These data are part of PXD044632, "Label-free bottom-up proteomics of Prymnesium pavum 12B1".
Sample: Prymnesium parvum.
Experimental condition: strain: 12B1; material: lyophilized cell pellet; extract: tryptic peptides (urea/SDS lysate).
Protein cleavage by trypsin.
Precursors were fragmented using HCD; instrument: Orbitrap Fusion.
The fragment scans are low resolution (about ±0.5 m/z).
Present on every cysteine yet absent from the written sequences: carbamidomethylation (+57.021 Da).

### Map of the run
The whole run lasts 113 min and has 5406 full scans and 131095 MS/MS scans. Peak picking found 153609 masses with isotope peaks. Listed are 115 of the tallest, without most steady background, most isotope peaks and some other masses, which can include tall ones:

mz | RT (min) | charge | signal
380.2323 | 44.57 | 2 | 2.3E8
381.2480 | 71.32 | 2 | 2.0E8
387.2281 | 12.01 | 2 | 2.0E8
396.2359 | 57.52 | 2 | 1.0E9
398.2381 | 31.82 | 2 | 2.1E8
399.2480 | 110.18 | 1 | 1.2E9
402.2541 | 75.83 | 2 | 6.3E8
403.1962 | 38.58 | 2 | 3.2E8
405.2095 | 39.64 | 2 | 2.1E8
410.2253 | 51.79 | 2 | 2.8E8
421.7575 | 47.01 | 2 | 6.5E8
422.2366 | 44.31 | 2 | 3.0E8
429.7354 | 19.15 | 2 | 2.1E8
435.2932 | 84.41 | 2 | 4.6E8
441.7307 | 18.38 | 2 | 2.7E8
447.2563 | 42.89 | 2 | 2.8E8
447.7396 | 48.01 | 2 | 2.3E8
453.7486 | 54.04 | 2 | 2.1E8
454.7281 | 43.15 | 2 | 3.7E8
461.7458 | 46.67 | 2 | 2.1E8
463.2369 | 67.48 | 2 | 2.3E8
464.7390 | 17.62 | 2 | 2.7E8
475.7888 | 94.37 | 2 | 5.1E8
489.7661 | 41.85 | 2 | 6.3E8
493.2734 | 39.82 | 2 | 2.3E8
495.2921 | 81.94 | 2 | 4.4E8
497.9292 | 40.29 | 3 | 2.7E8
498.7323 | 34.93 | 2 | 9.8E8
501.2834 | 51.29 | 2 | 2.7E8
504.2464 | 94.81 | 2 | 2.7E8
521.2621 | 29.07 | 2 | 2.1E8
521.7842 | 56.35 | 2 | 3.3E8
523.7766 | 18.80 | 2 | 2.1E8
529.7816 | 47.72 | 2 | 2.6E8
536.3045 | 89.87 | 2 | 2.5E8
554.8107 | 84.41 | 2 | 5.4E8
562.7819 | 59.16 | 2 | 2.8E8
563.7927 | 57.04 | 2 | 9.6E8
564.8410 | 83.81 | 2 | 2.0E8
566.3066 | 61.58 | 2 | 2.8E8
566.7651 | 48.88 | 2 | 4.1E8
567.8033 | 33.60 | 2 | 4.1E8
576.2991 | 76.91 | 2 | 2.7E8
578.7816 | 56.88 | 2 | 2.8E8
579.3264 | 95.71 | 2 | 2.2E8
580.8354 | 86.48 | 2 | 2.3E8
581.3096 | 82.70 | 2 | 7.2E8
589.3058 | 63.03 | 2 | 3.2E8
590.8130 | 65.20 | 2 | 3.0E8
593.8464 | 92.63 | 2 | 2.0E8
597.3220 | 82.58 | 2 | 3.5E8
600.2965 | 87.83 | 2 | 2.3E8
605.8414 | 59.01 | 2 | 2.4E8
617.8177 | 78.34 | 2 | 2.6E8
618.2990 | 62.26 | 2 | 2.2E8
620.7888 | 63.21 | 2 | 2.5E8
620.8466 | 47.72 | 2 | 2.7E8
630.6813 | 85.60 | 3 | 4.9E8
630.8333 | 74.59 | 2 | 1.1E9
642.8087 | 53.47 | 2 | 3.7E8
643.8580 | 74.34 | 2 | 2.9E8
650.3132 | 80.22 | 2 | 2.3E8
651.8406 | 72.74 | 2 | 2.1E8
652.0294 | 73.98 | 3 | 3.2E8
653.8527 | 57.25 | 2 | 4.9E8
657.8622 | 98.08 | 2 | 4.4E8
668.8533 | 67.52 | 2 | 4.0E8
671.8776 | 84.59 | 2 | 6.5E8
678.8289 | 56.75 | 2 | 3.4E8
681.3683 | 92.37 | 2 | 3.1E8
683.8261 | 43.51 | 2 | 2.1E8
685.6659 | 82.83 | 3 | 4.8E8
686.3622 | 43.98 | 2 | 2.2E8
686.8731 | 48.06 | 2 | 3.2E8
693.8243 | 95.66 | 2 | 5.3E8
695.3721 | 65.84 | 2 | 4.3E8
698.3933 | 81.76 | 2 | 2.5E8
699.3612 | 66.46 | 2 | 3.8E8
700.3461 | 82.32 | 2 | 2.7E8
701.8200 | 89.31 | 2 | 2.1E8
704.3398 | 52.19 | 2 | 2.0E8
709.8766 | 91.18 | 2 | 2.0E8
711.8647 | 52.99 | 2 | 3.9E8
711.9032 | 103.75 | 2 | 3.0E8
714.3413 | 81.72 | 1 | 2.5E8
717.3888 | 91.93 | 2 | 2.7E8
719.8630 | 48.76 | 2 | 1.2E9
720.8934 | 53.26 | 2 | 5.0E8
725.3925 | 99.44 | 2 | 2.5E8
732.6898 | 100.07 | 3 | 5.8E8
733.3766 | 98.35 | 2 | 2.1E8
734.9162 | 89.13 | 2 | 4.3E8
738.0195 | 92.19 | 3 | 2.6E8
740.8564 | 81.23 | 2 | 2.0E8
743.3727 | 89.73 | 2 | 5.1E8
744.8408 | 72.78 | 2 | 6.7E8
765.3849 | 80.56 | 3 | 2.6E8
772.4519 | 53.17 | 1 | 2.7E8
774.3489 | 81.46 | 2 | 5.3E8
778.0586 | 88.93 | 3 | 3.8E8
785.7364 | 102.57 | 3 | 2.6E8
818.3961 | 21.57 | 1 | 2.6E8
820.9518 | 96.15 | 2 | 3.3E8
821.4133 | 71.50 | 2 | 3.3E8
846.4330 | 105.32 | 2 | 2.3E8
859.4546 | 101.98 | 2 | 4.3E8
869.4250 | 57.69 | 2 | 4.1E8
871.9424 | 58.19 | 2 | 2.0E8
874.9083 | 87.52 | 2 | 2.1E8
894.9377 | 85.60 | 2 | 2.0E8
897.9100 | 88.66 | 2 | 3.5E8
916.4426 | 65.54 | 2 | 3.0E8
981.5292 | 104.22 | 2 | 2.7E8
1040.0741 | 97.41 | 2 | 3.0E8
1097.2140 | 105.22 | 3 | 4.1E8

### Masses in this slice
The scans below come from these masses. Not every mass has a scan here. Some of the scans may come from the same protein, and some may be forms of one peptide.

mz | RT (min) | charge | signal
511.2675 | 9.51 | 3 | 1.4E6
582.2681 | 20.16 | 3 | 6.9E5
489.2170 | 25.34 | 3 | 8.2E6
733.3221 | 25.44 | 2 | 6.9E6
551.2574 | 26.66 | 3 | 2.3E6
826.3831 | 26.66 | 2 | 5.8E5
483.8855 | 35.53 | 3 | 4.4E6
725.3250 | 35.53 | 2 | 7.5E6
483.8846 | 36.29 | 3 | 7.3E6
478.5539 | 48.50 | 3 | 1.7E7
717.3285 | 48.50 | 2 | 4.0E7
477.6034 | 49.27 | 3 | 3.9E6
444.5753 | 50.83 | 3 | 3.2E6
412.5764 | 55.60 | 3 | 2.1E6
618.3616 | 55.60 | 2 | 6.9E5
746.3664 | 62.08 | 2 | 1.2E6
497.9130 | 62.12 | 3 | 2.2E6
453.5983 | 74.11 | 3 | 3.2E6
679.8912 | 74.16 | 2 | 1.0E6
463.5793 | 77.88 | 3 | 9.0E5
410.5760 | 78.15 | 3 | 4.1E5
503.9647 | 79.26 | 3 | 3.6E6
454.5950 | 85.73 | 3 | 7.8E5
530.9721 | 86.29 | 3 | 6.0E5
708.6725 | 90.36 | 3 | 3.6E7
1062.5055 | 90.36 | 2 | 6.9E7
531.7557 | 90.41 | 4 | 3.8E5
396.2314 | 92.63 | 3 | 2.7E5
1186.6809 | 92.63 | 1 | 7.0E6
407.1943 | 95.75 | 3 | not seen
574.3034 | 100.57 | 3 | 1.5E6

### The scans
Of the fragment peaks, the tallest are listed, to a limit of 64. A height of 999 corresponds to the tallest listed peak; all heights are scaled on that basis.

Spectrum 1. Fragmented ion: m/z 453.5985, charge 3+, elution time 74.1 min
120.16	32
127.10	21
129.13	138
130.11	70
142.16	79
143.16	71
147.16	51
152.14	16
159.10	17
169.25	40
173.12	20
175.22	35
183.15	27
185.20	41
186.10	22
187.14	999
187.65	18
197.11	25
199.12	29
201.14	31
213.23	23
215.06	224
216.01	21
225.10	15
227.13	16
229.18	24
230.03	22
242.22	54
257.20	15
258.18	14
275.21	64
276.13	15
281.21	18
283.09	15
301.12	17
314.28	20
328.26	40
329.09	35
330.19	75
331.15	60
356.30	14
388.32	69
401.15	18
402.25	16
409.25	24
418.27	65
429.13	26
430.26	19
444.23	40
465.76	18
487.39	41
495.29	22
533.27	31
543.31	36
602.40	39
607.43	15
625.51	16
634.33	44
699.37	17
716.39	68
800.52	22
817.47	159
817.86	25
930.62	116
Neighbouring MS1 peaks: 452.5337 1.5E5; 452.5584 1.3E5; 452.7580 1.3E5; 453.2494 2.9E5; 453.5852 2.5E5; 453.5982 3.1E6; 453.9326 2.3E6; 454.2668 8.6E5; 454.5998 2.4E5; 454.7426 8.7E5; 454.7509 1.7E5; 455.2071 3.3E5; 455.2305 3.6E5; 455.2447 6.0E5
Ion assignments: y1+ +K 147.16, y2+ +K 275.21, y3+ +L 388.32, y4+ +V 487.39, y5+ +D 602.40, y6+ +N 716.39, y7+ +T 817.47, y7++ 409.25, y8+ +L 930.62, b2+ +TL 215.06, b3+ +D 330.19, y1-H2O+ 129.13, b2-H2O+ 197.11, a2+ 187.14
Interpretation: TLDVLTNDVLKK [0.99]
Protein: fructose-bisphosphatase (AB1Y20_004651, A0AB34IX64)

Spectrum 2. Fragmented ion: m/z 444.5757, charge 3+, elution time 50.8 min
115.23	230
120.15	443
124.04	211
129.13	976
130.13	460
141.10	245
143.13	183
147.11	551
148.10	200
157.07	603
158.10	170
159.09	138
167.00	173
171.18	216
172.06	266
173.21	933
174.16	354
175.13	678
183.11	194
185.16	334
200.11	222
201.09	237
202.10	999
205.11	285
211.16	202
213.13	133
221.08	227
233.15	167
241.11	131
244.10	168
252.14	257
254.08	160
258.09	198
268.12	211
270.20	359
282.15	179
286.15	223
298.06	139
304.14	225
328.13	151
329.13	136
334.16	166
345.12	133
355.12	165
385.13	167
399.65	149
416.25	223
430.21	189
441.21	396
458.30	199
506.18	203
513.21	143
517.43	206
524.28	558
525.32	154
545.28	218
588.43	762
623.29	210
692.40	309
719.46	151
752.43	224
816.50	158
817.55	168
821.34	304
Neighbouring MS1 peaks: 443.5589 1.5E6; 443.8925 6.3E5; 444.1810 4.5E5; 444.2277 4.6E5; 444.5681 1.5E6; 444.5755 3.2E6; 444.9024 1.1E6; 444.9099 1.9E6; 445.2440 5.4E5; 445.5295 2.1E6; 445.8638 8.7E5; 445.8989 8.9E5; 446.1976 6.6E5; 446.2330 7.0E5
Ion assignments: no assignments
Interpretation: no confident match

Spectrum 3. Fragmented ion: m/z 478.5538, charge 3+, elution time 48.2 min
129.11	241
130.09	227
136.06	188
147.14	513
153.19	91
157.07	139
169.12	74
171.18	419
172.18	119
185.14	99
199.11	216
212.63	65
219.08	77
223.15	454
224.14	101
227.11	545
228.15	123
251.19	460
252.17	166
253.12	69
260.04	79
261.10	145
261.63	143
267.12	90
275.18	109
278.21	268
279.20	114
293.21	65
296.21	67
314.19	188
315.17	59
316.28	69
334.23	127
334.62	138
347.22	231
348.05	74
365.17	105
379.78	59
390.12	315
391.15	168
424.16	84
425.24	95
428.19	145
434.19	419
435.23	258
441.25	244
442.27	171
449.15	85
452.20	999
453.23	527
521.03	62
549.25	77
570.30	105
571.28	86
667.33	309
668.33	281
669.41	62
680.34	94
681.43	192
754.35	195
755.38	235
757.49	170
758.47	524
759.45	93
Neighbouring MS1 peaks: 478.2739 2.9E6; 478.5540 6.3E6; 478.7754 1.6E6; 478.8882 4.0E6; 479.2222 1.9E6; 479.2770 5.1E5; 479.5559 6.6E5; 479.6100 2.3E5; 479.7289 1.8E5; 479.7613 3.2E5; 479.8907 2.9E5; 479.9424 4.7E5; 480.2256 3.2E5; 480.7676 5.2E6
Ion assignments: y1+ +K 147.14, y2+ +M 278.21, y3+ +Y 441.25, y4+ +E 570.30, y5+ +P 667.33, y5++ 334.23, y6+ +S 754.35, b2+ +HI 251.19, b3+ +N 365.17, b4+ +S 452.20, b4++ 227.11, b5+ +P 549.25, b5++ 275.18, b6+ +M 680.34, y1-H2O+ 129.11, y2-NH3+ 261.10, b3-H2O+ 347.22, a2+ 223.15, b4-H2O+ or y7-H2O++ 434.19, Y immonium 136.06
Interpretation: HINSPMSPEYMK [0.99]
Protein: Glyceraldehyde-3-phosphate dehydrogenase (GapC-I, X2DAR9)

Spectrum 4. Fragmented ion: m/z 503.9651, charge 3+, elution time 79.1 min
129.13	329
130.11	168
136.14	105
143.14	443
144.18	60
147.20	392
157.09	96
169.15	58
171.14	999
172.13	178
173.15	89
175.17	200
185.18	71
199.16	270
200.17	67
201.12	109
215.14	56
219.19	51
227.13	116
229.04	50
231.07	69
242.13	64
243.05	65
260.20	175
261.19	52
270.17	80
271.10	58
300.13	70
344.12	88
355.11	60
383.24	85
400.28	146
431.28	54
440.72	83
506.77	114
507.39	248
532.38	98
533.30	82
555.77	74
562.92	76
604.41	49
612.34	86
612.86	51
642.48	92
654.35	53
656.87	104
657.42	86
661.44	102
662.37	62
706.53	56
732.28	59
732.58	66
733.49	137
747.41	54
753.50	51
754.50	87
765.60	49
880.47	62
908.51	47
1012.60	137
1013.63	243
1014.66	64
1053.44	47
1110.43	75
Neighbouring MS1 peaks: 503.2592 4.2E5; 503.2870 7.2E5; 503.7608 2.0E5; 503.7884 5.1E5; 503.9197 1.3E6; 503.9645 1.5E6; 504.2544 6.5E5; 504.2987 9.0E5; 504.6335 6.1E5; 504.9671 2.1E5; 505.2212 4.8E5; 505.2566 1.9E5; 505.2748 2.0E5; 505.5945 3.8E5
Ion assignments: y1+ +R 175.17, b2+ +AA 143.14, b5+ +AEG 400.28, b8++ +GAA 300.13, b13++ 612.34, y1-H2O+ 157.09, y2-H2O+ 270.17, y3-H2O+ or b5-NH3+ 383.24
Interpretation: AAAEGGAARQILLLR [0.60]; alternatively other [0.40]
Protein: RING-type domain-containing protein (AB1Y20_007140, A0AB34IWH1), if the peptide is right

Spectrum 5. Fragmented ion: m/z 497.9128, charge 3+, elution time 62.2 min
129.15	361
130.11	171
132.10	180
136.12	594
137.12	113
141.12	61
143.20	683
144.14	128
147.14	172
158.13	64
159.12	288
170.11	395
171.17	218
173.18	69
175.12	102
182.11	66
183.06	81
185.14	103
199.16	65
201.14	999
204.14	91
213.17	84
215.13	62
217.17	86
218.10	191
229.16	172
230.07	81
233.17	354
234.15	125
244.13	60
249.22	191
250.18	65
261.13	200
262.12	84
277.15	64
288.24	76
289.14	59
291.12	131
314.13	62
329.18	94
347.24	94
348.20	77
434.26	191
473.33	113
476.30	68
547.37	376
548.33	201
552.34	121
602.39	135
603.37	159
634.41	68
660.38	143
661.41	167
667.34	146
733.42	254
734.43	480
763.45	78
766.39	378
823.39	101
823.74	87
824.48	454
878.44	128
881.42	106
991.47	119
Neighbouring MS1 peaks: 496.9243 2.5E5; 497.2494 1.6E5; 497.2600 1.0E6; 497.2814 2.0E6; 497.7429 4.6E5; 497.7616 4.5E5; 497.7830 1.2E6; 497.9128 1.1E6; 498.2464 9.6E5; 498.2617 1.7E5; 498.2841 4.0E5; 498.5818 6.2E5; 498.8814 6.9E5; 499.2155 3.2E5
Ion assignments: y1+ +K 147.14, y2+ +A 218.10, y3+ +E 347.24, y4+ +S 434.26, y5+ +I 547.37, y6+ +S 634.41, y7+ +E 763.45, y8+ +D 878.44, y9+ +L 991.47, y1-H2O+ 129.15, y2-NH3+ 201.14, y3-H2O+ 329.18, b8++ or a4+ 473.33, W immonium 159.12
Interpretation: WADKLDESISEAK [0.98]
Protein: Uncharacterized protein (AB1Y20_016686, A0AB34IAK7)

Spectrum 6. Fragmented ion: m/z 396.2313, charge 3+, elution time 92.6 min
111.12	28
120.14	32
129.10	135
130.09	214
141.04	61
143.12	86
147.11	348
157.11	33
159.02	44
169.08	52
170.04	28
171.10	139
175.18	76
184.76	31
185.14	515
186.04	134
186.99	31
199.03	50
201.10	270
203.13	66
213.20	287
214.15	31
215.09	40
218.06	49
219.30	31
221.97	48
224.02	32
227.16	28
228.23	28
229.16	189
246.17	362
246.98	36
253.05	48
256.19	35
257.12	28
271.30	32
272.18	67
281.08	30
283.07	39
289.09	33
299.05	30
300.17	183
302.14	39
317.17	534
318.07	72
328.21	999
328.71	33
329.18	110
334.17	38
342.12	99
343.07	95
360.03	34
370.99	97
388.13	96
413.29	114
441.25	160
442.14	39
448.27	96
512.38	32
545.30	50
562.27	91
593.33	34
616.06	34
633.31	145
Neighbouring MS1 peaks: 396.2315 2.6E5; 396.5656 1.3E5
Ion assignments: y1+ +K 147.11, y2+ +V 246.17, y3+ +A 317.17, y4+ +M 448.27, y5+ +N 562.27, y6+ +A 633.31, b2+ +LV 213.20, b3+ +D 328.21, b4+ +L 441.25, y1-H2O+ 129.10, y1-NH3+ 130.09, y2-NH3+ 229.16, a2+ 185.14, a4+ 413.29, a3+ or y3-NH3+ 300.17, b4+ 13C 442.14
Interpretation: LVDLIANMAVK [0.99]
Protein: Glyceraldehyde-3-phosphate dehydrogenase (GapC-I, X2DAR9)

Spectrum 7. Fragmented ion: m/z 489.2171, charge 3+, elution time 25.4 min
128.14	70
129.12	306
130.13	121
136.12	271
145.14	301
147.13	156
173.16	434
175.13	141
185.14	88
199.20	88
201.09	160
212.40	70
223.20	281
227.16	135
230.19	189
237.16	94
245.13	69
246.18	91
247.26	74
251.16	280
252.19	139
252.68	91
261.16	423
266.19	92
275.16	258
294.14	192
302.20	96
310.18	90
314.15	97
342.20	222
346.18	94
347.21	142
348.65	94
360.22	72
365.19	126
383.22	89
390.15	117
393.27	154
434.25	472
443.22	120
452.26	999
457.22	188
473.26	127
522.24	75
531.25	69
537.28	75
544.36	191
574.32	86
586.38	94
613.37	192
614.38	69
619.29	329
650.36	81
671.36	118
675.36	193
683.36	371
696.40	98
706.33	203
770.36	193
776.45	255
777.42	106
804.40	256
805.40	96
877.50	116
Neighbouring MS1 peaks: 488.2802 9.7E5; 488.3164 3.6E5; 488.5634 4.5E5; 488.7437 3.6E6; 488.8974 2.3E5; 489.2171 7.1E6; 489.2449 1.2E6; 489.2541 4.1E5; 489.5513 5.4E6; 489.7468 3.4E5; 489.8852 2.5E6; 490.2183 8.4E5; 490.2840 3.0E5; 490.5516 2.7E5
Against scan 3, the neutral mass is about 31.99 Da heavier. Shared peaks include that scan's b2+, b3+, b4+, b5++ and y1+.
Ion assignments: y1+ +K 147.13, y2+ +M(ox) 294.14, y3+ +Y 457.22, y4+ +E 586.38, y5+ +P 683.36, y5++ 342.20, y6+ +S 770.36, b2+ +HI 251.16, b3+ +N 365.19, b4+ +S 452.26, b5++ +P 275.16, b6+ +M(ox) 696.40, b6++ 348.65, y1-H2O+ 129.12, b3-H2O+ 347.21, b4-H2O+ 434.25, b5-H2O+ 531.25, b7-H2O++ 383.22, a2+ 223.20, Y immonium 136.12
Interpretation: HINSPM(ox)SPEYM(ox)K [0.99]
Protein: Glyceraldehyde-3-phosphate dehydrogenase (GapC-I, X2DAR9)

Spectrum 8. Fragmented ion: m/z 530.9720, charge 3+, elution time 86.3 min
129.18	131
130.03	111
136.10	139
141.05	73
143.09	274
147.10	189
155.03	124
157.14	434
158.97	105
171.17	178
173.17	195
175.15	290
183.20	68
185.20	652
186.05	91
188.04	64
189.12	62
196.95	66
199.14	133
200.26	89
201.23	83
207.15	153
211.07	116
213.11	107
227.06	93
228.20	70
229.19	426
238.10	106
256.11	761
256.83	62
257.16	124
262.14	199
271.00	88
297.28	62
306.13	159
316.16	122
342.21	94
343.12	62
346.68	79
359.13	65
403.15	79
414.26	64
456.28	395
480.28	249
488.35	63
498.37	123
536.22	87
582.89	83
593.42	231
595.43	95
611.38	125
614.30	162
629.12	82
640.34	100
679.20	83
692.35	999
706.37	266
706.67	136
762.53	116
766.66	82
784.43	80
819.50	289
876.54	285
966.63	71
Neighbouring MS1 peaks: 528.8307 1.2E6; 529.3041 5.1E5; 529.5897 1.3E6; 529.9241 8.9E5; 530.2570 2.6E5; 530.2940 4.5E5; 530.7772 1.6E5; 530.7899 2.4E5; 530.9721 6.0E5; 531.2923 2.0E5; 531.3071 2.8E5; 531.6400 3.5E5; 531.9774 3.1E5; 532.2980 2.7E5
Ion assignments: y1+ +R 175.15, y3+ +AI 359.13, y4+ +P 456.28, y5+ +H 593.42, y5++ 297.28, y6+ +I 706.37, y7+ +L 819.50, y8+ +F 966.63, y10++ +PT 582.89, y11++ +G 611.38, b2+ +AA 143.09, y1-H2O+ 157.14, y3-NH3+ or a5+ 342.21
Interpretation: AAGGIGPTFLIHPAIR [0.99]
Protein: Uncharacterized protein (AB1Y20_013010, A0AB34ILX8)

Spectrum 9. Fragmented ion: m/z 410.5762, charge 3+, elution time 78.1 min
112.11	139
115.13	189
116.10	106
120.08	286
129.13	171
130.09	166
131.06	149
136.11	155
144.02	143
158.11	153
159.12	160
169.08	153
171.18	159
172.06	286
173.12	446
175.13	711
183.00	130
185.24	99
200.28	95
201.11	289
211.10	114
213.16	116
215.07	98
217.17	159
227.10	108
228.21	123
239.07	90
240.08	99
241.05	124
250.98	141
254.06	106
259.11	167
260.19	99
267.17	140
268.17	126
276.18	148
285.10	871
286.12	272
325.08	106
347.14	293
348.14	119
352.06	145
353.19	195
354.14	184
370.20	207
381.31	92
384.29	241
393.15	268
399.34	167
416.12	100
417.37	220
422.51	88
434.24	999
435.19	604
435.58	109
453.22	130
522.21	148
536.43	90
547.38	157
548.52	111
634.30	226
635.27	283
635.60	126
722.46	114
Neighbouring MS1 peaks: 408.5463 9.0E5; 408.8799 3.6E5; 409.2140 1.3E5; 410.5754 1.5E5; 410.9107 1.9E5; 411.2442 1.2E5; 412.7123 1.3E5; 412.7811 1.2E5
Ion assignments: y1+ +R 175.13, y2+ +T 276.18, y3+ +A 347.14, y4+ +S 434.24, y5+ +L 547.38, y6+ +S 634.30, b3+ +ING 285.10, y2-NH3+ 259.11, b2-NH3+ 211.10
Interpretation: INGIVVSLSATR [0.99]
Protein: Glyceraldehyde-3-phosphate dehydrogenase (GapC-I, X2DAR9)

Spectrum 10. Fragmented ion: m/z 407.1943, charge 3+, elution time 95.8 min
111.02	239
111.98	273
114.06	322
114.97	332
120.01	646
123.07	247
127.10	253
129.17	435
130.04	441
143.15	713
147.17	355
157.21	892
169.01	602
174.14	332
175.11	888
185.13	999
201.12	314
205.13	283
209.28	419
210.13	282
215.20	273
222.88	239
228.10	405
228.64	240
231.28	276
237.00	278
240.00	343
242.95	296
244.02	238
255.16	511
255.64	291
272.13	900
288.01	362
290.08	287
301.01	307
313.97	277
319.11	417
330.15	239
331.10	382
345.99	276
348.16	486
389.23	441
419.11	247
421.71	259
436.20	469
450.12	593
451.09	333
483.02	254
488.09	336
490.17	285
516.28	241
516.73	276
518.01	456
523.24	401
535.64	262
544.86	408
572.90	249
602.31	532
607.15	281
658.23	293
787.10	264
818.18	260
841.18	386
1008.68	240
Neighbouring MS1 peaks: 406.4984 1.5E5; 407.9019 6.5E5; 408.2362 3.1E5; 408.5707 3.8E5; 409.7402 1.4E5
Ion assignments: no assignments
Interpretation: unknown

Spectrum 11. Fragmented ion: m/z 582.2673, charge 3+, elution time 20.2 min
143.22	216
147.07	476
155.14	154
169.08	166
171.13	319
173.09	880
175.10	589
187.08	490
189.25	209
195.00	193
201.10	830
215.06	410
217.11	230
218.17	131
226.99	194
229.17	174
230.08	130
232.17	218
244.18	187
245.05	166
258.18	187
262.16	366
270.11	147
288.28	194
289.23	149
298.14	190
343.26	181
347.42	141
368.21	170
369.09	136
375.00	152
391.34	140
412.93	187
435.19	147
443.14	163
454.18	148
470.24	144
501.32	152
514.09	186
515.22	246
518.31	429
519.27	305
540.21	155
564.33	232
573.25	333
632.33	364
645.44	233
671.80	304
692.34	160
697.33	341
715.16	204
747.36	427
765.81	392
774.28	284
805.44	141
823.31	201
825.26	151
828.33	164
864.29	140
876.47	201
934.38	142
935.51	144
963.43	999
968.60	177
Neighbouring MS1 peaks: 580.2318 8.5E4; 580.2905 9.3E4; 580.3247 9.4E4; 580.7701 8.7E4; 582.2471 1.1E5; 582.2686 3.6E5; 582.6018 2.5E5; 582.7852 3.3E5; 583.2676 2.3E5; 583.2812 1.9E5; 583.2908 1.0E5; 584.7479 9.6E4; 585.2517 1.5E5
Ion assignments: y1+ +K 147.07, y5+ 515.22, y5++ 258.18, y8+ +TSA 774.28, y10+ +GH 968.60, y14++ 671.80, y15++ +S 715.16, y16++ +T 765.81, y17++ +D 823.31, b2+ +VD 215.06, b3-H2O+ 298.14, a2+ 187.08
Interpretation: VDTSSSAEGHTSAPEAAK [0.99]
Protein: Uncharacterized protein (AB1Y20_017953, A0AB34JLP6)

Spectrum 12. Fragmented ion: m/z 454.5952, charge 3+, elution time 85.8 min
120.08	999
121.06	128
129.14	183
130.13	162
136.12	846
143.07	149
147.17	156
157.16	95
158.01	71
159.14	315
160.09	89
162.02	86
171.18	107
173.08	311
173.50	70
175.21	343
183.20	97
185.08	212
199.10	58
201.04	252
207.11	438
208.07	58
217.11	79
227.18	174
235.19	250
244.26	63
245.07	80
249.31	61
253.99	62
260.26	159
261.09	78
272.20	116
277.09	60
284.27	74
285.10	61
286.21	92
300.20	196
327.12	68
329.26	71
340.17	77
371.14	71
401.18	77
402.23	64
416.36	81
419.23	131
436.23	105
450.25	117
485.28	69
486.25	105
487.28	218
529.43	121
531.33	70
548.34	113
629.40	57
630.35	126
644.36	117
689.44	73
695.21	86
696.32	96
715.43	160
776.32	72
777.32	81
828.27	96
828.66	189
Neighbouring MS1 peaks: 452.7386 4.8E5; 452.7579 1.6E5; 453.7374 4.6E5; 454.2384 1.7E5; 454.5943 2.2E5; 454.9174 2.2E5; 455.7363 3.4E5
Ion assignments: y1+ +R 175.21, y3+ +IK 416.36, y4+ +I 529.43, y5+ +D 644.36, y6+ +A 715.43, y7+ +L 828.66, y7+++ 277.09, b2+ +YA 235.19, y1-H2O+ 157.16, y2-NH3+ 286.21, b2-H2O+ 217.11, b6-H2O+ 629.40, a2+ 207.11, Y immonium 136.12
Interpretation: YAEAVLADIIKR [0.99]
Protein: Uncharacterized protein (AB1Y20_016686, A0AB34IAK7)

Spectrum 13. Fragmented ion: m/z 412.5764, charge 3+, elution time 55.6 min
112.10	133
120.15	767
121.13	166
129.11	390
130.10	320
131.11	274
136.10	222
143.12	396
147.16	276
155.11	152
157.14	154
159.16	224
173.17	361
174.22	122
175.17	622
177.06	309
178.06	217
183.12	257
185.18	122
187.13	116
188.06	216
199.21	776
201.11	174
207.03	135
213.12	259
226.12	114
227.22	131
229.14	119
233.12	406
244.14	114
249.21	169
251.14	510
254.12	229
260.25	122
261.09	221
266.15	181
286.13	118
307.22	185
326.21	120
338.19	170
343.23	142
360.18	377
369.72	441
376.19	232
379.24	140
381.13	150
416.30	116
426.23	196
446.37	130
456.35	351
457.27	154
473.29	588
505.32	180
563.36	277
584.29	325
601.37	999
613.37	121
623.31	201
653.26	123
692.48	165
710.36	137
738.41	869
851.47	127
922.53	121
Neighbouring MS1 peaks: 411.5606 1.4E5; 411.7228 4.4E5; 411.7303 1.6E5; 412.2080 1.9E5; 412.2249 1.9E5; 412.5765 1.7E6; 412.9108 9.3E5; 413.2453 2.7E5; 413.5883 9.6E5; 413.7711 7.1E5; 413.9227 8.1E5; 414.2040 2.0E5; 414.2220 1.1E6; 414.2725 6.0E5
Ion assignments: y1+ +R 175.17, y3+ +GQ 360.18, y4+ +L 473.29, y5+ +Q 601.37, y6+ +H 738.41, y6++ 369.72, y7+ +L 851.47, y7++ 426.23, y8+ +A 922.53, y9++ +S 505.32, b2+ +IL 227.22, y1-H2O+ 157.14, a2+ 199.21, y2-NH3+ or a3+ 286.13
Interpretation: ILSALHQLGQR [0.99]
Protein: FAD-binding PCMH-type domain-containing protein (AB1Y20_008500, A0AB34ITA4)

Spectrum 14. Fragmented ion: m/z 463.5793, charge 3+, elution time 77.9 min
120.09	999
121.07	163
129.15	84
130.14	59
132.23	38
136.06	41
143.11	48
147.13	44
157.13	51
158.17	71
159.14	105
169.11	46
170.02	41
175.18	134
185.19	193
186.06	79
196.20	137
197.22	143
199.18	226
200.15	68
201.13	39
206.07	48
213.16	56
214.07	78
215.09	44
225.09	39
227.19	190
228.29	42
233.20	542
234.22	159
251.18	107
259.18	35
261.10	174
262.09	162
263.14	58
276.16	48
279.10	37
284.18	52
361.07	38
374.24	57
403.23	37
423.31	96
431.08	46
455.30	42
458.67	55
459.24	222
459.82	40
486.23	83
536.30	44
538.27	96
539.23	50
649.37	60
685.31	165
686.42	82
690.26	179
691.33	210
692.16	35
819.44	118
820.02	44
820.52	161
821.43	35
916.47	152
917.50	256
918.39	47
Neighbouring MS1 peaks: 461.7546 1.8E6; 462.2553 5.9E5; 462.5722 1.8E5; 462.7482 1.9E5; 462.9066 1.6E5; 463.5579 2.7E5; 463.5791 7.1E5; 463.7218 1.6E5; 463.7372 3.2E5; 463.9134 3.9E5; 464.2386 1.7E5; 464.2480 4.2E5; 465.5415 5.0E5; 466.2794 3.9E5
Ion assignments: y1+ +R 175.18, y4+ +SHS 486.23, y6+ +GF 690.26, y7+ +E 819.44, y8+ +P 916.47, y8++ 458.67, b2+ +FI 261.10, b3+ +I 374.24, y1-H2O+ 157.13, b4-H2O+ 455.30, a2+ 233.20, F immonium 120.09
Interpretation: FIIVPEGFSHSR [0.99]
Protein: IQ motif and ubiquitin-like domain-containing protein (AB1Y20_012192, A0AB34INP4)

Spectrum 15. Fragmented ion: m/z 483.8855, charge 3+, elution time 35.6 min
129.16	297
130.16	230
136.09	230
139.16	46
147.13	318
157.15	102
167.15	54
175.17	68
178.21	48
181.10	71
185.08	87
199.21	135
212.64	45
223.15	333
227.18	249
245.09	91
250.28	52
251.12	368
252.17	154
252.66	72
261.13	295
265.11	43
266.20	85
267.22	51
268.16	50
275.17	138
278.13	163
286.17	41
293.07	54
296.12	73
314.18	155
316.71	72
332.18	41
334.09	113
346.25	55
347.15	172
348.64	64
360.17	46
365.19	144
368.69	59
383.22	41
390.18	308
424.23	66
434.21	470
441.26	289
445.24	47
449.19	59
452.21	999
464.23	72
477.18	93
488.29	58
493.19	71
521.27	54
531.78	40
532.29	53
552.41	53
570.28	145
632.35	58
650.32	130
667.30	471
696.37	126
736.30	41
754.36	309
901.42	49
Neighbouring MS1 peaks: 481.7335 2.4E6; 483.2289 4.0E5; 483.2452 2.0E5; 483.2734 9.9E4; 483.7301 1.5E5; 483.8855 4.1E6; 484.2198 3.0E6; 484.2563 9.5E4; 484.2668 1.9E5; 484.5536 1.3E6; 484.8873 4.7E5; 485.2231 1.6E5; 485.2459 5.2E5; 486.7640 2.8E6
Relative to scan 7, this peptide measures about 15.99 Da lighter. Shared peaks include that scan's b2+, b3+, b4+, b5++, b6+, b6++ and y1+. Shifted by that mass, divided by the ion's charge: scan 7's y2+ to 278.13, y3+ to 441.26, y4+ to 570.28, y5+ to 667.30, y5++ to 334.09.
Ion assignments: y1+ +K 147.13, y2+ +M 278.13, y3+ +Y 441.26, y4+ +E 570.28, y5+ +P 667.30, y5++ 334.09, y6+ +S 754.36, y7+ +M(ox) 901.42, b2+ +HI 251.12, b3+ +N 365.19, b4+ +S 452.21, b5++ +P 275.17, b6+ +M(ox) 696.37, b6++ 348.64, y1-H2O+ 129.16, y2-NH3+ 261.13, y5-NH3+ 650.32, y6-H2O+ 736.30, b3-H2O+ 347.15, b4-H2O+ 434.21, b5-NH3+ 532.29, b7-H2O++ 383.22, a2+ 223.15, a5+ 521.27, Y immonium 136.09
Interpretation: HINSPM(ox)SPEYMK [0.99]
Protein: Glyceraldehyde-3-phosphate dehydrogenase (GapC-I, X2DAR9)

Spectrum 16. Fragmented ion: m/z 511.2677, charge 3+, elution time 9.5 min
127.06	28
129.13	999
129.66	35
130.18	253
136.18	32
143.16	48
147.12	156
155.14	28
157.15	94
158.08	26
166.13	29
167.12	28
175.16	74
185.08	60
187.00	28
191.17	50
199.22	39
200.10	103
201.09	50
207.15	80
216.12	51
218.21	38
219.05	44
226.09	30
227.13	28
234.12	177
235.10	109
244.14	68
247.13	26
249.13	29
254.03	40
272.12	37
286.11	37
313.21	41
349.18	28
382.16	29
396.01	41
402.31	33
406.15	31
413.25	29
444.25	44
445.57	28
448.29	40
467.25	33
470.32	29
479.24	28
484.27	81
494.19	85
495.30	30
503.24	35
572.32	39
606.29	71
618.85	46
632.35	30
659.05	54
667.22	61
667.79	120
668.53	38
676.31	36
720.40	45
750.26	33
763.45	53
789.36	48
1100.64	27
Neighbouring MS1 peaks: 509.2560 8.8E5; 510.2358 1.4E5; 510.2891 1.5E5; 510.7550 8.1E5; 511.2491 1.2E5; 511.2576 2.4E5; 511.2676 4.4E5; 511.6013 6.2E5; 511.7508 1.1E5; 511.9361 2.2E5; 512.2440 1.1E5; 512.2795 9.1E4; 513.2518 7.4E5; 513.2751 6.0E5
Ion assignments: no assignments
Interpretation: no reliable match

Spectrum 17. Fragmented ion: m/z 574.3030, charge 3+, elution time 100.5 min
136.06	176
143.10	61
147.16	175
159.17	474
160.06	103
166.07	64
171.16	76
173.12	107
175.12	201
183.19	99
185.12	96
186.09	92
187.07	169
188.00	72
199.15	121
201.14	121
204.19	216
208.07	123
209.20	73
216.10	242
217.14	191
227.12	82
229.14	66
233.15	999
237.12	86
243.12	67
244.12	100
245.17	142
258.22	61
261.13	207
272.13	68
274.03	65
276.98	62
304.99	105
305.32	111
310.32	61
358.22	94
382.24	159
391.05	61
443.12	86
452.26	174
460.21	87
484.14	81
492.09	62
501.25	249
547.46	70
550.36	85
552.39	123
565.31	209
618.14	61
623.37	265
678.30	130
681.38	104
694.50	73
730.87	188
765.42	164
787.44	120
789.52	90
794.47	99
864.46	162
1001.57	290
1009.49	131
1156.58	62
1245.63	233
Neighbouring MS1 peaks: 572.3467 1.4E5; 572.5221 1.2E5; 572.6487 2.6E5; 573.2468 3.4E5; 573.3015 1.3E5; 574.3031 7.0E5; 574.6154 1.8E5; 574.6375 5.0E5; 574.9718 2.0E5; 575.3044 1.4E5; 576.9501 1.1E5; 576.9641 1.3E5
Ion assignments: y1+ +K 147.16, y2+ +G 204.19, y3+ +T 305.32, y4+ +F 452.26, y5+ +I 565.31, y6+ +E 694.50, y7+ +A 765.42, y8+ +V 864.46, y9+ +H 1001.57, y9++ 501.25, y11+ +PF 1245.63, y11++ 623.37, y13++ +SQ 730.87, y14++ +L 787.44, b2+ +FL 261.13, b10+ 1156.58, y2-NH3+ 187.07, y5-H2O+ 547.46, b2-H2O+ 243.12, b9-H2O+ 1009.49, a2+ 233.15
Interpretation: FLSQPFHVAEIFTGK [0.99]
Protein: ATP synthase subunit beta (AB1Y20_021215, A0AB34JI36)

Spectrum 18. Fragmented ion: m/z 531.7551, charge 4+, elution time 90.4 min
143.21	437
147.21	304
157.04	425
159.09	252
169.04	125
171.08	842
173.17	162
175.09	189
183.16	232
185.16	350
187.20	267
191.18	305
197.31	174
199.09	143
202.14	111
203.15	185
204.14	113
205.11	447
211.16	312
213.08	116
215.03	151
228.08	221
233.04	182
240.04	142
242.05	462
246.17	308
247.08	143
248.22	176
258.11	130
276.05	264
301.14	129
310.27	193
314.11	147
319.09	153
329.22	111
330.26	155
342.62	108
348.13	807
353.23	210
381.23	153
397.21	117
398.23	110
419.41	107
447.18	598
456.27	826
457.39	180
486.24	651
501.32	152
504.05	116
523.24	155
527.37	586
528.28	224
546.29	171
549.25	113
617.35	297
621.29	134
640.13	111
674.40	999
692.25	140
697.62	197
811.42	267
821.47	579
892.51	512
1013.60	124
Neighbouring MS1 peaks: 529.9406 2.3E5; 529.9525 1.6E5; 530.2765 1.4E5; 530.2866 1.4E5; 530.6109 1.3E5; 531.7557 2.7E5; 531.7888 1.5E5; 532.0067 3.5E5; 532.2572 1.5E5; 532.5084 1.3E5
Ion assignments: y1+ +K 147.21, y2+ +V 246.17, y4+ +PL 456.27, y5+ +A 527.37, y8+ +NGL 811.42, y10+ +TT 1013.60, b2+ +TM 233.04, b3+ +D 348.13, b4+ +V 447.18, b5+ +V 546.29, b2-H2O+ 215.03, a2+ 205.11, y4+ 13C 457.39
Interpretation: TMDVVSCASCTTNGLAPLVK [0.99]
Protein: Glyceraldehyde-3-phosphate dehydrogenase (GapC-I, X2DAR9)

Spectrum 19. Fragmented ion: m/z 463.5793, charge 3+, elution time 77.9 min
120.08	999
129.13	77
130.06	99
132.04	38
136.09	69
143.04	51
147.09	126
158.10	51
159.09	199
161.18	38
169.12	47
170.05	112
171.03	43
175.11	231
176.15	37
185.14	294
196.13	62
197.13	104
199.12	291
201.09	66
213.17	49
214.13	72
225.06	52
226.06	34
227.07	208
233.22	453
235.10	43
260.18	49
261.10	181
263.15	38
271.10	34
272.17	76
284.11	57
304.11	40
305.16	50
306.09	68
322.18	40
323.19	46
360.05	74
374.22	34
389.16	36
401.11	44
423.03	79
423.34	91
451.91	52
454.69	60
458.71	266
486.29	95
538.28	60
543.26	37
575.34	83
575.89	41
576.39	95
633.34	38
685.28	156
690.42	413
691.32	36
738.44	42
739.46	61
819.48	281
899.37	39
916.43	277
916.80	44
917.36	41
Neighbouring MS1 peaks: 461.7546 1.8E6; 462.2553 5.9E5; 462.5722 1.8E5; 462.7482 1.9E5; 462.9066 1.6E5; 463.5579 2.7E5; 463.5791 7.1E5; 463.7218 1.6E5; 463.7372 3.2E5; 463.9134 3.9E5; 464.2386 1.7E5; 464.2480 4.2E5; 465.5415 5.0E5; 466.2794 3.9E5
Same precursor as scan 14 and at about the same time. The peaks in common include that scan's b2+, b3+, y1+, y4+, y6+, y7+, y8+ and y8++.
Ion assignments: y1+ +R 175.11, y4+ +SHS 486.29, y5+ +F 633.34, y6+ +G 690.42, y7+ +E 819.48, y8+ +P 916.43, y8++ 458.71, b2+ +FI 261.10, b3+ +I 374.22, y1-NH3+ 158.10, b7-H2O+ 738.44, a2+ 233.22, F immonium 120.08, y6+ 13C 691.32
Interpretation: FIIVPEGFSHSR [0.99]
Protein: IQ motif and ubiquitin-like domain-containing protein (AB1Y20_012192, A0AB34INP4)

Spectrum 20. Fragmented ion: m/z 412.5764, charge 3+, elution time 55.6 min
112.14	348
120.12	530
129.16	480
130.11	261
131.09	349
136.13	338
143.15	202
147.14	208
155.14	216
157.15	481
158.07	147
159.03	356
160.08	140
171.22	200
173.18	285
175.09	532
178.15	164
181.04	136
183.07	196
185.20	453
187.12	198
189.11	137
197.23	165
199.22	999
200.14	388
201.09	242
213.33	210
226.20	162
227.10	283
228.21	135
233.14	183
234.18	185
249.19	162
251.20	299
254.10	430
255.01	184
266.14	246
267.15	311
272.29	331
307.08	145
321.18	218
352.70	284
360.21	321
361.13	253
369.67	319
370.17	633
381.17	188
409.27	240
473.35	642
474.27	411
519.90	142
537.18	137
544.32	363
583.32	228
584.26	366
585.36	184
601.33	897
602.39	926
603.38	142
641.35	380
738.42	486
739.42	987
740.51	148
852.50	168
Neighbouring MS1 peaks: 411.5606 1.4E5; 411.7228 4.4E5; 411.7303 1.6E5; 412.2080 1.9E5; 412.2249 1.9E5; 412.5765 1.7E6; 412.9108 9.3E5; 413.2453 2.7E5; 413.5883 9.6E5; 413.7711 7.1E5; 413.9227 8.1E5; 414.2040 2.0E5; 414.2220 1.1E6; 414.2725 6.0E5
Same precursor as scan 13 and at about the same time. The peaks in common include that scan's b2+, y1+, y3+, y4+, y5+, y6+ and y6++.
Ion assignments: y1+ +R 175.09, y3+ +GQ 360.21, y4+ +L 473.35, y5+ +Q 601.33, y6+ +H 738.42, y6++ 370.17, b2+ +IL 227.10, y1-H2O+ 157.15, a2+ 199.22
Interpretation: ILSALHQLGQR [0.99]
Protein: FAD-binding PCMH-type domain-containing protein (AB1Y20_008500, A0AB34ITA4)

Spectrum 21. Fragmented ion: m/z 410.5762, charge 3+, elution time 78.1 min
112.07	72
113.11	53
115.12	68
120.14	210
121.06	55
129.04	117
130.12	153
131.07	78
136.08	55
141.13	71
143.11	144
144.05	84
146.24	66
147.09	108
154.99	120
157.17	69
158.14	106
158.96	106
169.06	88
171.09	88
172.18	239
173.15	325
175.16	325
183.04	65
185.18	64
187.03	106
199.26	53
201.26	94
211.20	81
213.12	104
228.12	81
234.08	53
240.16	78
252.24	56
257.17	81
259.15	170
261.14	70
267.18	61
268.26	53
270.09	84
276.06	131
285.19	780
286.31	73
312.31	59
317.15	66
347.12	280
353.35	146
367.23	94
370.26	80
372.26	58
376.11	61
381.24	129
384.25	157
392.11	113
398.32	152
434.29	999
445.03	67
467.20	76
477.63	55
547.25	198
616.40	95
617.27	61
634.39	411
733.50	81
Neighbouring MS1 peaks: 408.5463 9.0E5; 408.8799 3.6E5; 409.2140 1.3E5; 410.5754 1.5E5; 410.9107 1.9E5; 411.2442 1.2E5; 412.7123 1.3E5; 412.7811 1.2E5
Same precursor as scan 9 and at about the same time. Recurring here: that scan's b3+, y1+, y2+, y3+, y4+, y5+ and y6+.
Ion assignments: y1+ +R 175.16, y2+ +T 276.06, y3+ +A 347.12, y4+ +S 434.29, y5+ +L 547.25, y6+ +S 634.39, y7+ +V 733.50, y7++ 367.23, b2+ +IN 228.12, b3+ +G 285.19, b4+ +I 398.32, y1-H2O+ 157.17, y1-NH3+ 158.14, y2-NH3+ 259.15, y6-H2O+ 616.40, b3-H2O+ 267.18, b4-NH3+ 381.24, a3+ 257.17, a4+ 370.26
Interpretation: INGIVVSLSATR [0.99]
Protein: Glyceraldehyde-3-phosphate dehydrogenase (GapC-I, X2DAR9)

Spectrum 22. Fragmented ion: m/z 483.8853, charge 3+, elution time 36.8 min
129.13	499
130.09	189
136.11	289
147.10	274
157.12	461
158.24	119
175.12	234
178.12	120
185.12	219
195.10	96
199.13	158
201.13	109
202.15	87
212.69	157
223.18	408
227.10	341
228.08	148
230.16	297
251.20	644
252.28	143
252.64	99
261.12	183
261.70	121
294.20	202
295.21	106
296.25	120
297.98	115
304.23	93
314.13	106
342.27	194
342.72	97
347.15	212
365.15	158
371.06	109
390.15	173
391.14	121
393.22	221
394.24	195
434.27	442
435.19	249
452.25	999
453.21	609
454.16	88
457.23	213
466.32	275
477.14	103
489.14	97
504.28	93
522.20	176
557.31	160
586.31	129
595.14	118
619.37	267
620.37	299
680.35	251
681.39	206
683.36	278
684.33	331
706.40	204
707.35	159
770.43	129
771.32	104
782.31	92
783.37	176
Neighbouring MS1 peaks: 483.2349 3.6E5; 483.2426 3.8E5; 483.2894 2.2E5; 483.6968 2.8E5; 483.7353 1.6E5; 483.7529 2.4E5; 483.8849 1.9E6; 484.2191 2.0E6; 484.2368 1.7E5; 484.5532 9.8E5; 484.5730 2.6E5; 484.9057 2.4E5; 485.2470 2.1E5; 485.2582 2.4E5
Same precursor as scan 15. A modification may sit on another residue here, which would move the fragments between the two sites. Shared peaks include scan 15's b2+, b3+, b4+ and y1+.
Ion assignments: y1+ +K 147.10, y2+ +M(ox) 294.20, y3+ +Y 457.23, y4+ +E 586.31, y5+ +P 683.36, y6+ +S 770.43, b2+ +HI 251.20, b3+ +N 365.15, b4+ +S 452.25, b4++ 227.10, b6+ +PM 680.35, y1-H2O+ 129.13, b4-H2O+ 434.27, a2+ 223.18, Y immonium 136.11
Interpretation: HINSPMSPEYM(ox)K [0.99]
Protein: Glyceraldehyde-3-phosphate dehydrogenase (GapC-I, X2DAR9)

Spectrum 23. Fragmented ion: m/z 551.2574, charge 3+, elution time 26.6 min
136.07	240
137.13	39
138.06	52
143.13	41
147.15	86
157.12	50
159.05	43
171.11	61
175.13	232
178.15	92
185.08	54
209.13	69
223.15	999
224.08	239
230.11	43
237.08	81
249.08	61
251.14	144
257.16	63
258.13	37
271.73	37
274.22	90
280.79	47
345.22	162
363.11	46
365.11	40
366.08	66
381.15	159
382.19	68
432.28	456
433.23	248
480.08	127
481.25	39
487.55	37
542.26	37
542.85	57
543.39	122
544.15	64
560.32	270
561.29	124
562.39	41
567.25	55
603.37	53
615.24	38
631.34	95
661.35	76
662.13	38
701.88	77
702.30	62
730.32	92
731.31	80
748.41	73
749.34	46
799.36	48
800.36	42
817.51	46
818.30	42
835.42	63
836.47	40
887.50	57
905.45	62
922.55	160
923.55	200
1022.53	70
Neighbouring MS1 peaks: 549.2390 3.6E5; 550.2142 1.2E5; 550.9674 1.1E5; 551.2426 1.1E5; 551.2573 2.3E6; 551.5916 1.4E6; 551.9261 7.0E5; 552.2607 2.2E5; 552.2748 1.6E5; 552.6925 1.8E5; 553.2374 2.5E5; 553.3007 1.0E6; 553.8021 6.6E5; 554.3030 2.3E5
Ion assignments: y1+ +R 175.13, y2+ +V 274.22, y3+ +A 345.22, y4+ +S 432.28, y5+ +Q 560.32, y6+ +T 661.35, y7+ +S 748.41, y8+ +S 835.42, y9+ +S 922.55, b2+ +SY 251.14, b5+ +DQH 631.34, b6+ +V 730.32, y1-H2O+ 157.12, y2-NH3+ 257.16, y5-NH3+ 543.39, y9-NH3+ 905.45, b7-H2O+ 799.36, a2+ 223.15, a6+ 702.30, Y immonium 136.07, y5+ 13C 561.29, y8+ 13C 836.47
Interpretation: SYDQHVSSSTQSAVR [0.99]
Protein: Tetraspanin (AB1Y20_016856, A0AB34I9P2)

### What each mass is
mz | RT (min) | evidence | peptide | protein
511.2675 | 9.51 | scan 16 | unlabelled | -
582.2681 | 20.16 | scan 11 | VDTSSSAEGHTSAPEAAK | Uncharacterized protein (A0AB34JLP6)
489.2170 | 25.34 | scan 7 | HINSPM(ox)SPEYM(ox)K | GapC-I
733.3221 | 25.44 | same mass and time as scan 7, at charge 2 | HINSPM(ox)SPEYM(ox)K | GapC-I
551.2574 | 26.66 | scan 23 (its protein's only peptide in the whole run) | SYDQHVSSSTQSAVR | Tetraspanin (A0AB34I9P2) (rests on one peptide)
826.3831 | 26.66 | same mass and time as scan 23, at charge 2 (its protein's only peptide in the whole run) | SYDQHVSSSTQSAVR | Tetraspanin (A0AB34I9P2) (rests on one peptide)
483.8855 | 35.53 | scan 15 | HINSPM(ox)SPEYMK | GapC-I
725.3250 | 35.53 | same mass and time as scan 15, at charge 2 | HINSPM(ox)SPEYMK | GapC-I
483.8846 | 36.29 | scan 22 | HINSPMSPEYM(ox)K | GapC-I
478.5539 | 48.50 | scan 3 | HINSPMSPEYMK | GapC-I
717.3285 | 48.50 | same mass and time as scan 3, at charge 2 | HINSPMSPEYMK | GapC-I
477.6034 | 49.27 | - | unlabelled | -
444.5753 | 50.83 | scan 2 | unlabelled | -
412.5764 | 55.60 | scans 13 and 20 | ILSALHQLGQR | FAD-binding PCMH-type domain-containing protein (A0AB34ITA4)
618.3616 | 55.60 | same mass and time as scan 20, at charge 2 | ILSALHQLGQR | FAD-binding PCMH-type domain-containing protein (A0AB34ITA4)
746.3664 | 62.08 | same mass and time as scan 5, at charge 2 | WADKLDESISEAK | Uncharacterized protein (A0AB34IAK7)
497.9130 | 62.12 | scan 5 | WADKLDESISEAK | Uncharacterized protein (A0AB34IAK7)
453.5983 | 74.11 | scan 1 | TLDVLTNDVLKK | fructose-bisphosphatase (A0AB34IX64)
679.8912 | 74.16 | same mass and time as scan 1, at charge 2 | TLDVLTNDVLKK | fructose-bisphosphatase (A0AB34IX64)
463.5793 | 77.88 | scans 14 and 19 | FIIVPEGFSHSR | IQ motif and ubiquitin-like domain-containing protein (A0AB34INP4)
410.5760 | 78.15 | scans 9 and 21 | INGIVVSLSATR | GapC-I
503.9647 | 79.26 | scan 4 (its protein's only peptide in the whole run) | AAAEGGAARQILLLR (uncertain) | RING-type domain-containing protein (A0AB34IWH1), if the peptide is right (rests on one peptide)
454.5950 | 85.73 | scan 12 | YAEAVLADIIKR | Uncharacterized protein (A0AB34IAK7)
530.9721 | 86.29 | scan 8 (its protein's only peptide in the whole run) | AAGGIGPTFLIHPAIR | Uncharacterized protein (A0AB34ILX8) (rests on one peptide)
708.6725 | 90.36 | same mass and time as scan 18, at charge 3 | TMDVVSCASCTTNGLAPLVK | GapC-I
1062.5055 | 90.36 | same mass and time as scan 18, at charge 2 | TMDVVSCASCTTNGLAPLVK | GapC-I
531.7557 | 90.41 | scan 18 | TMDVVSCASCTTNGLAPLVK | GapC-I
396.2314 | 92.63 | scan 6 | LVDLIANMAVK | GapC-I
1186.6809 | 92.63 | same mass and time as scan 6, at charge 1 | LVDLIANMAVK | GapC-I
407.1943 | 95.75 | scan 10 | unlabelled | -
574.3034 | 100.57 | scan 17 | FLSQPFHVAEIFTGK | ATP synthase subunit beta (A0AB34JI36)

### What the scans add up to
- Scans 3, 6, 7, 9, 15, 18, 21 and 22: 4 peptides of Glyceraldehyde-3-phosphate dehydrogenase (GapC-I, X2DAR9). These scans cover residues 76-87, 112-123, 189-208 and 371-381 of its 392 residues.
- Scans 5 and 12: 2 peptides of Uncharacterized protein (AB1Y20_016686, A0AB34IAK7). These scans cover residues 987-999 and 1514-1525 of its 1539 residues.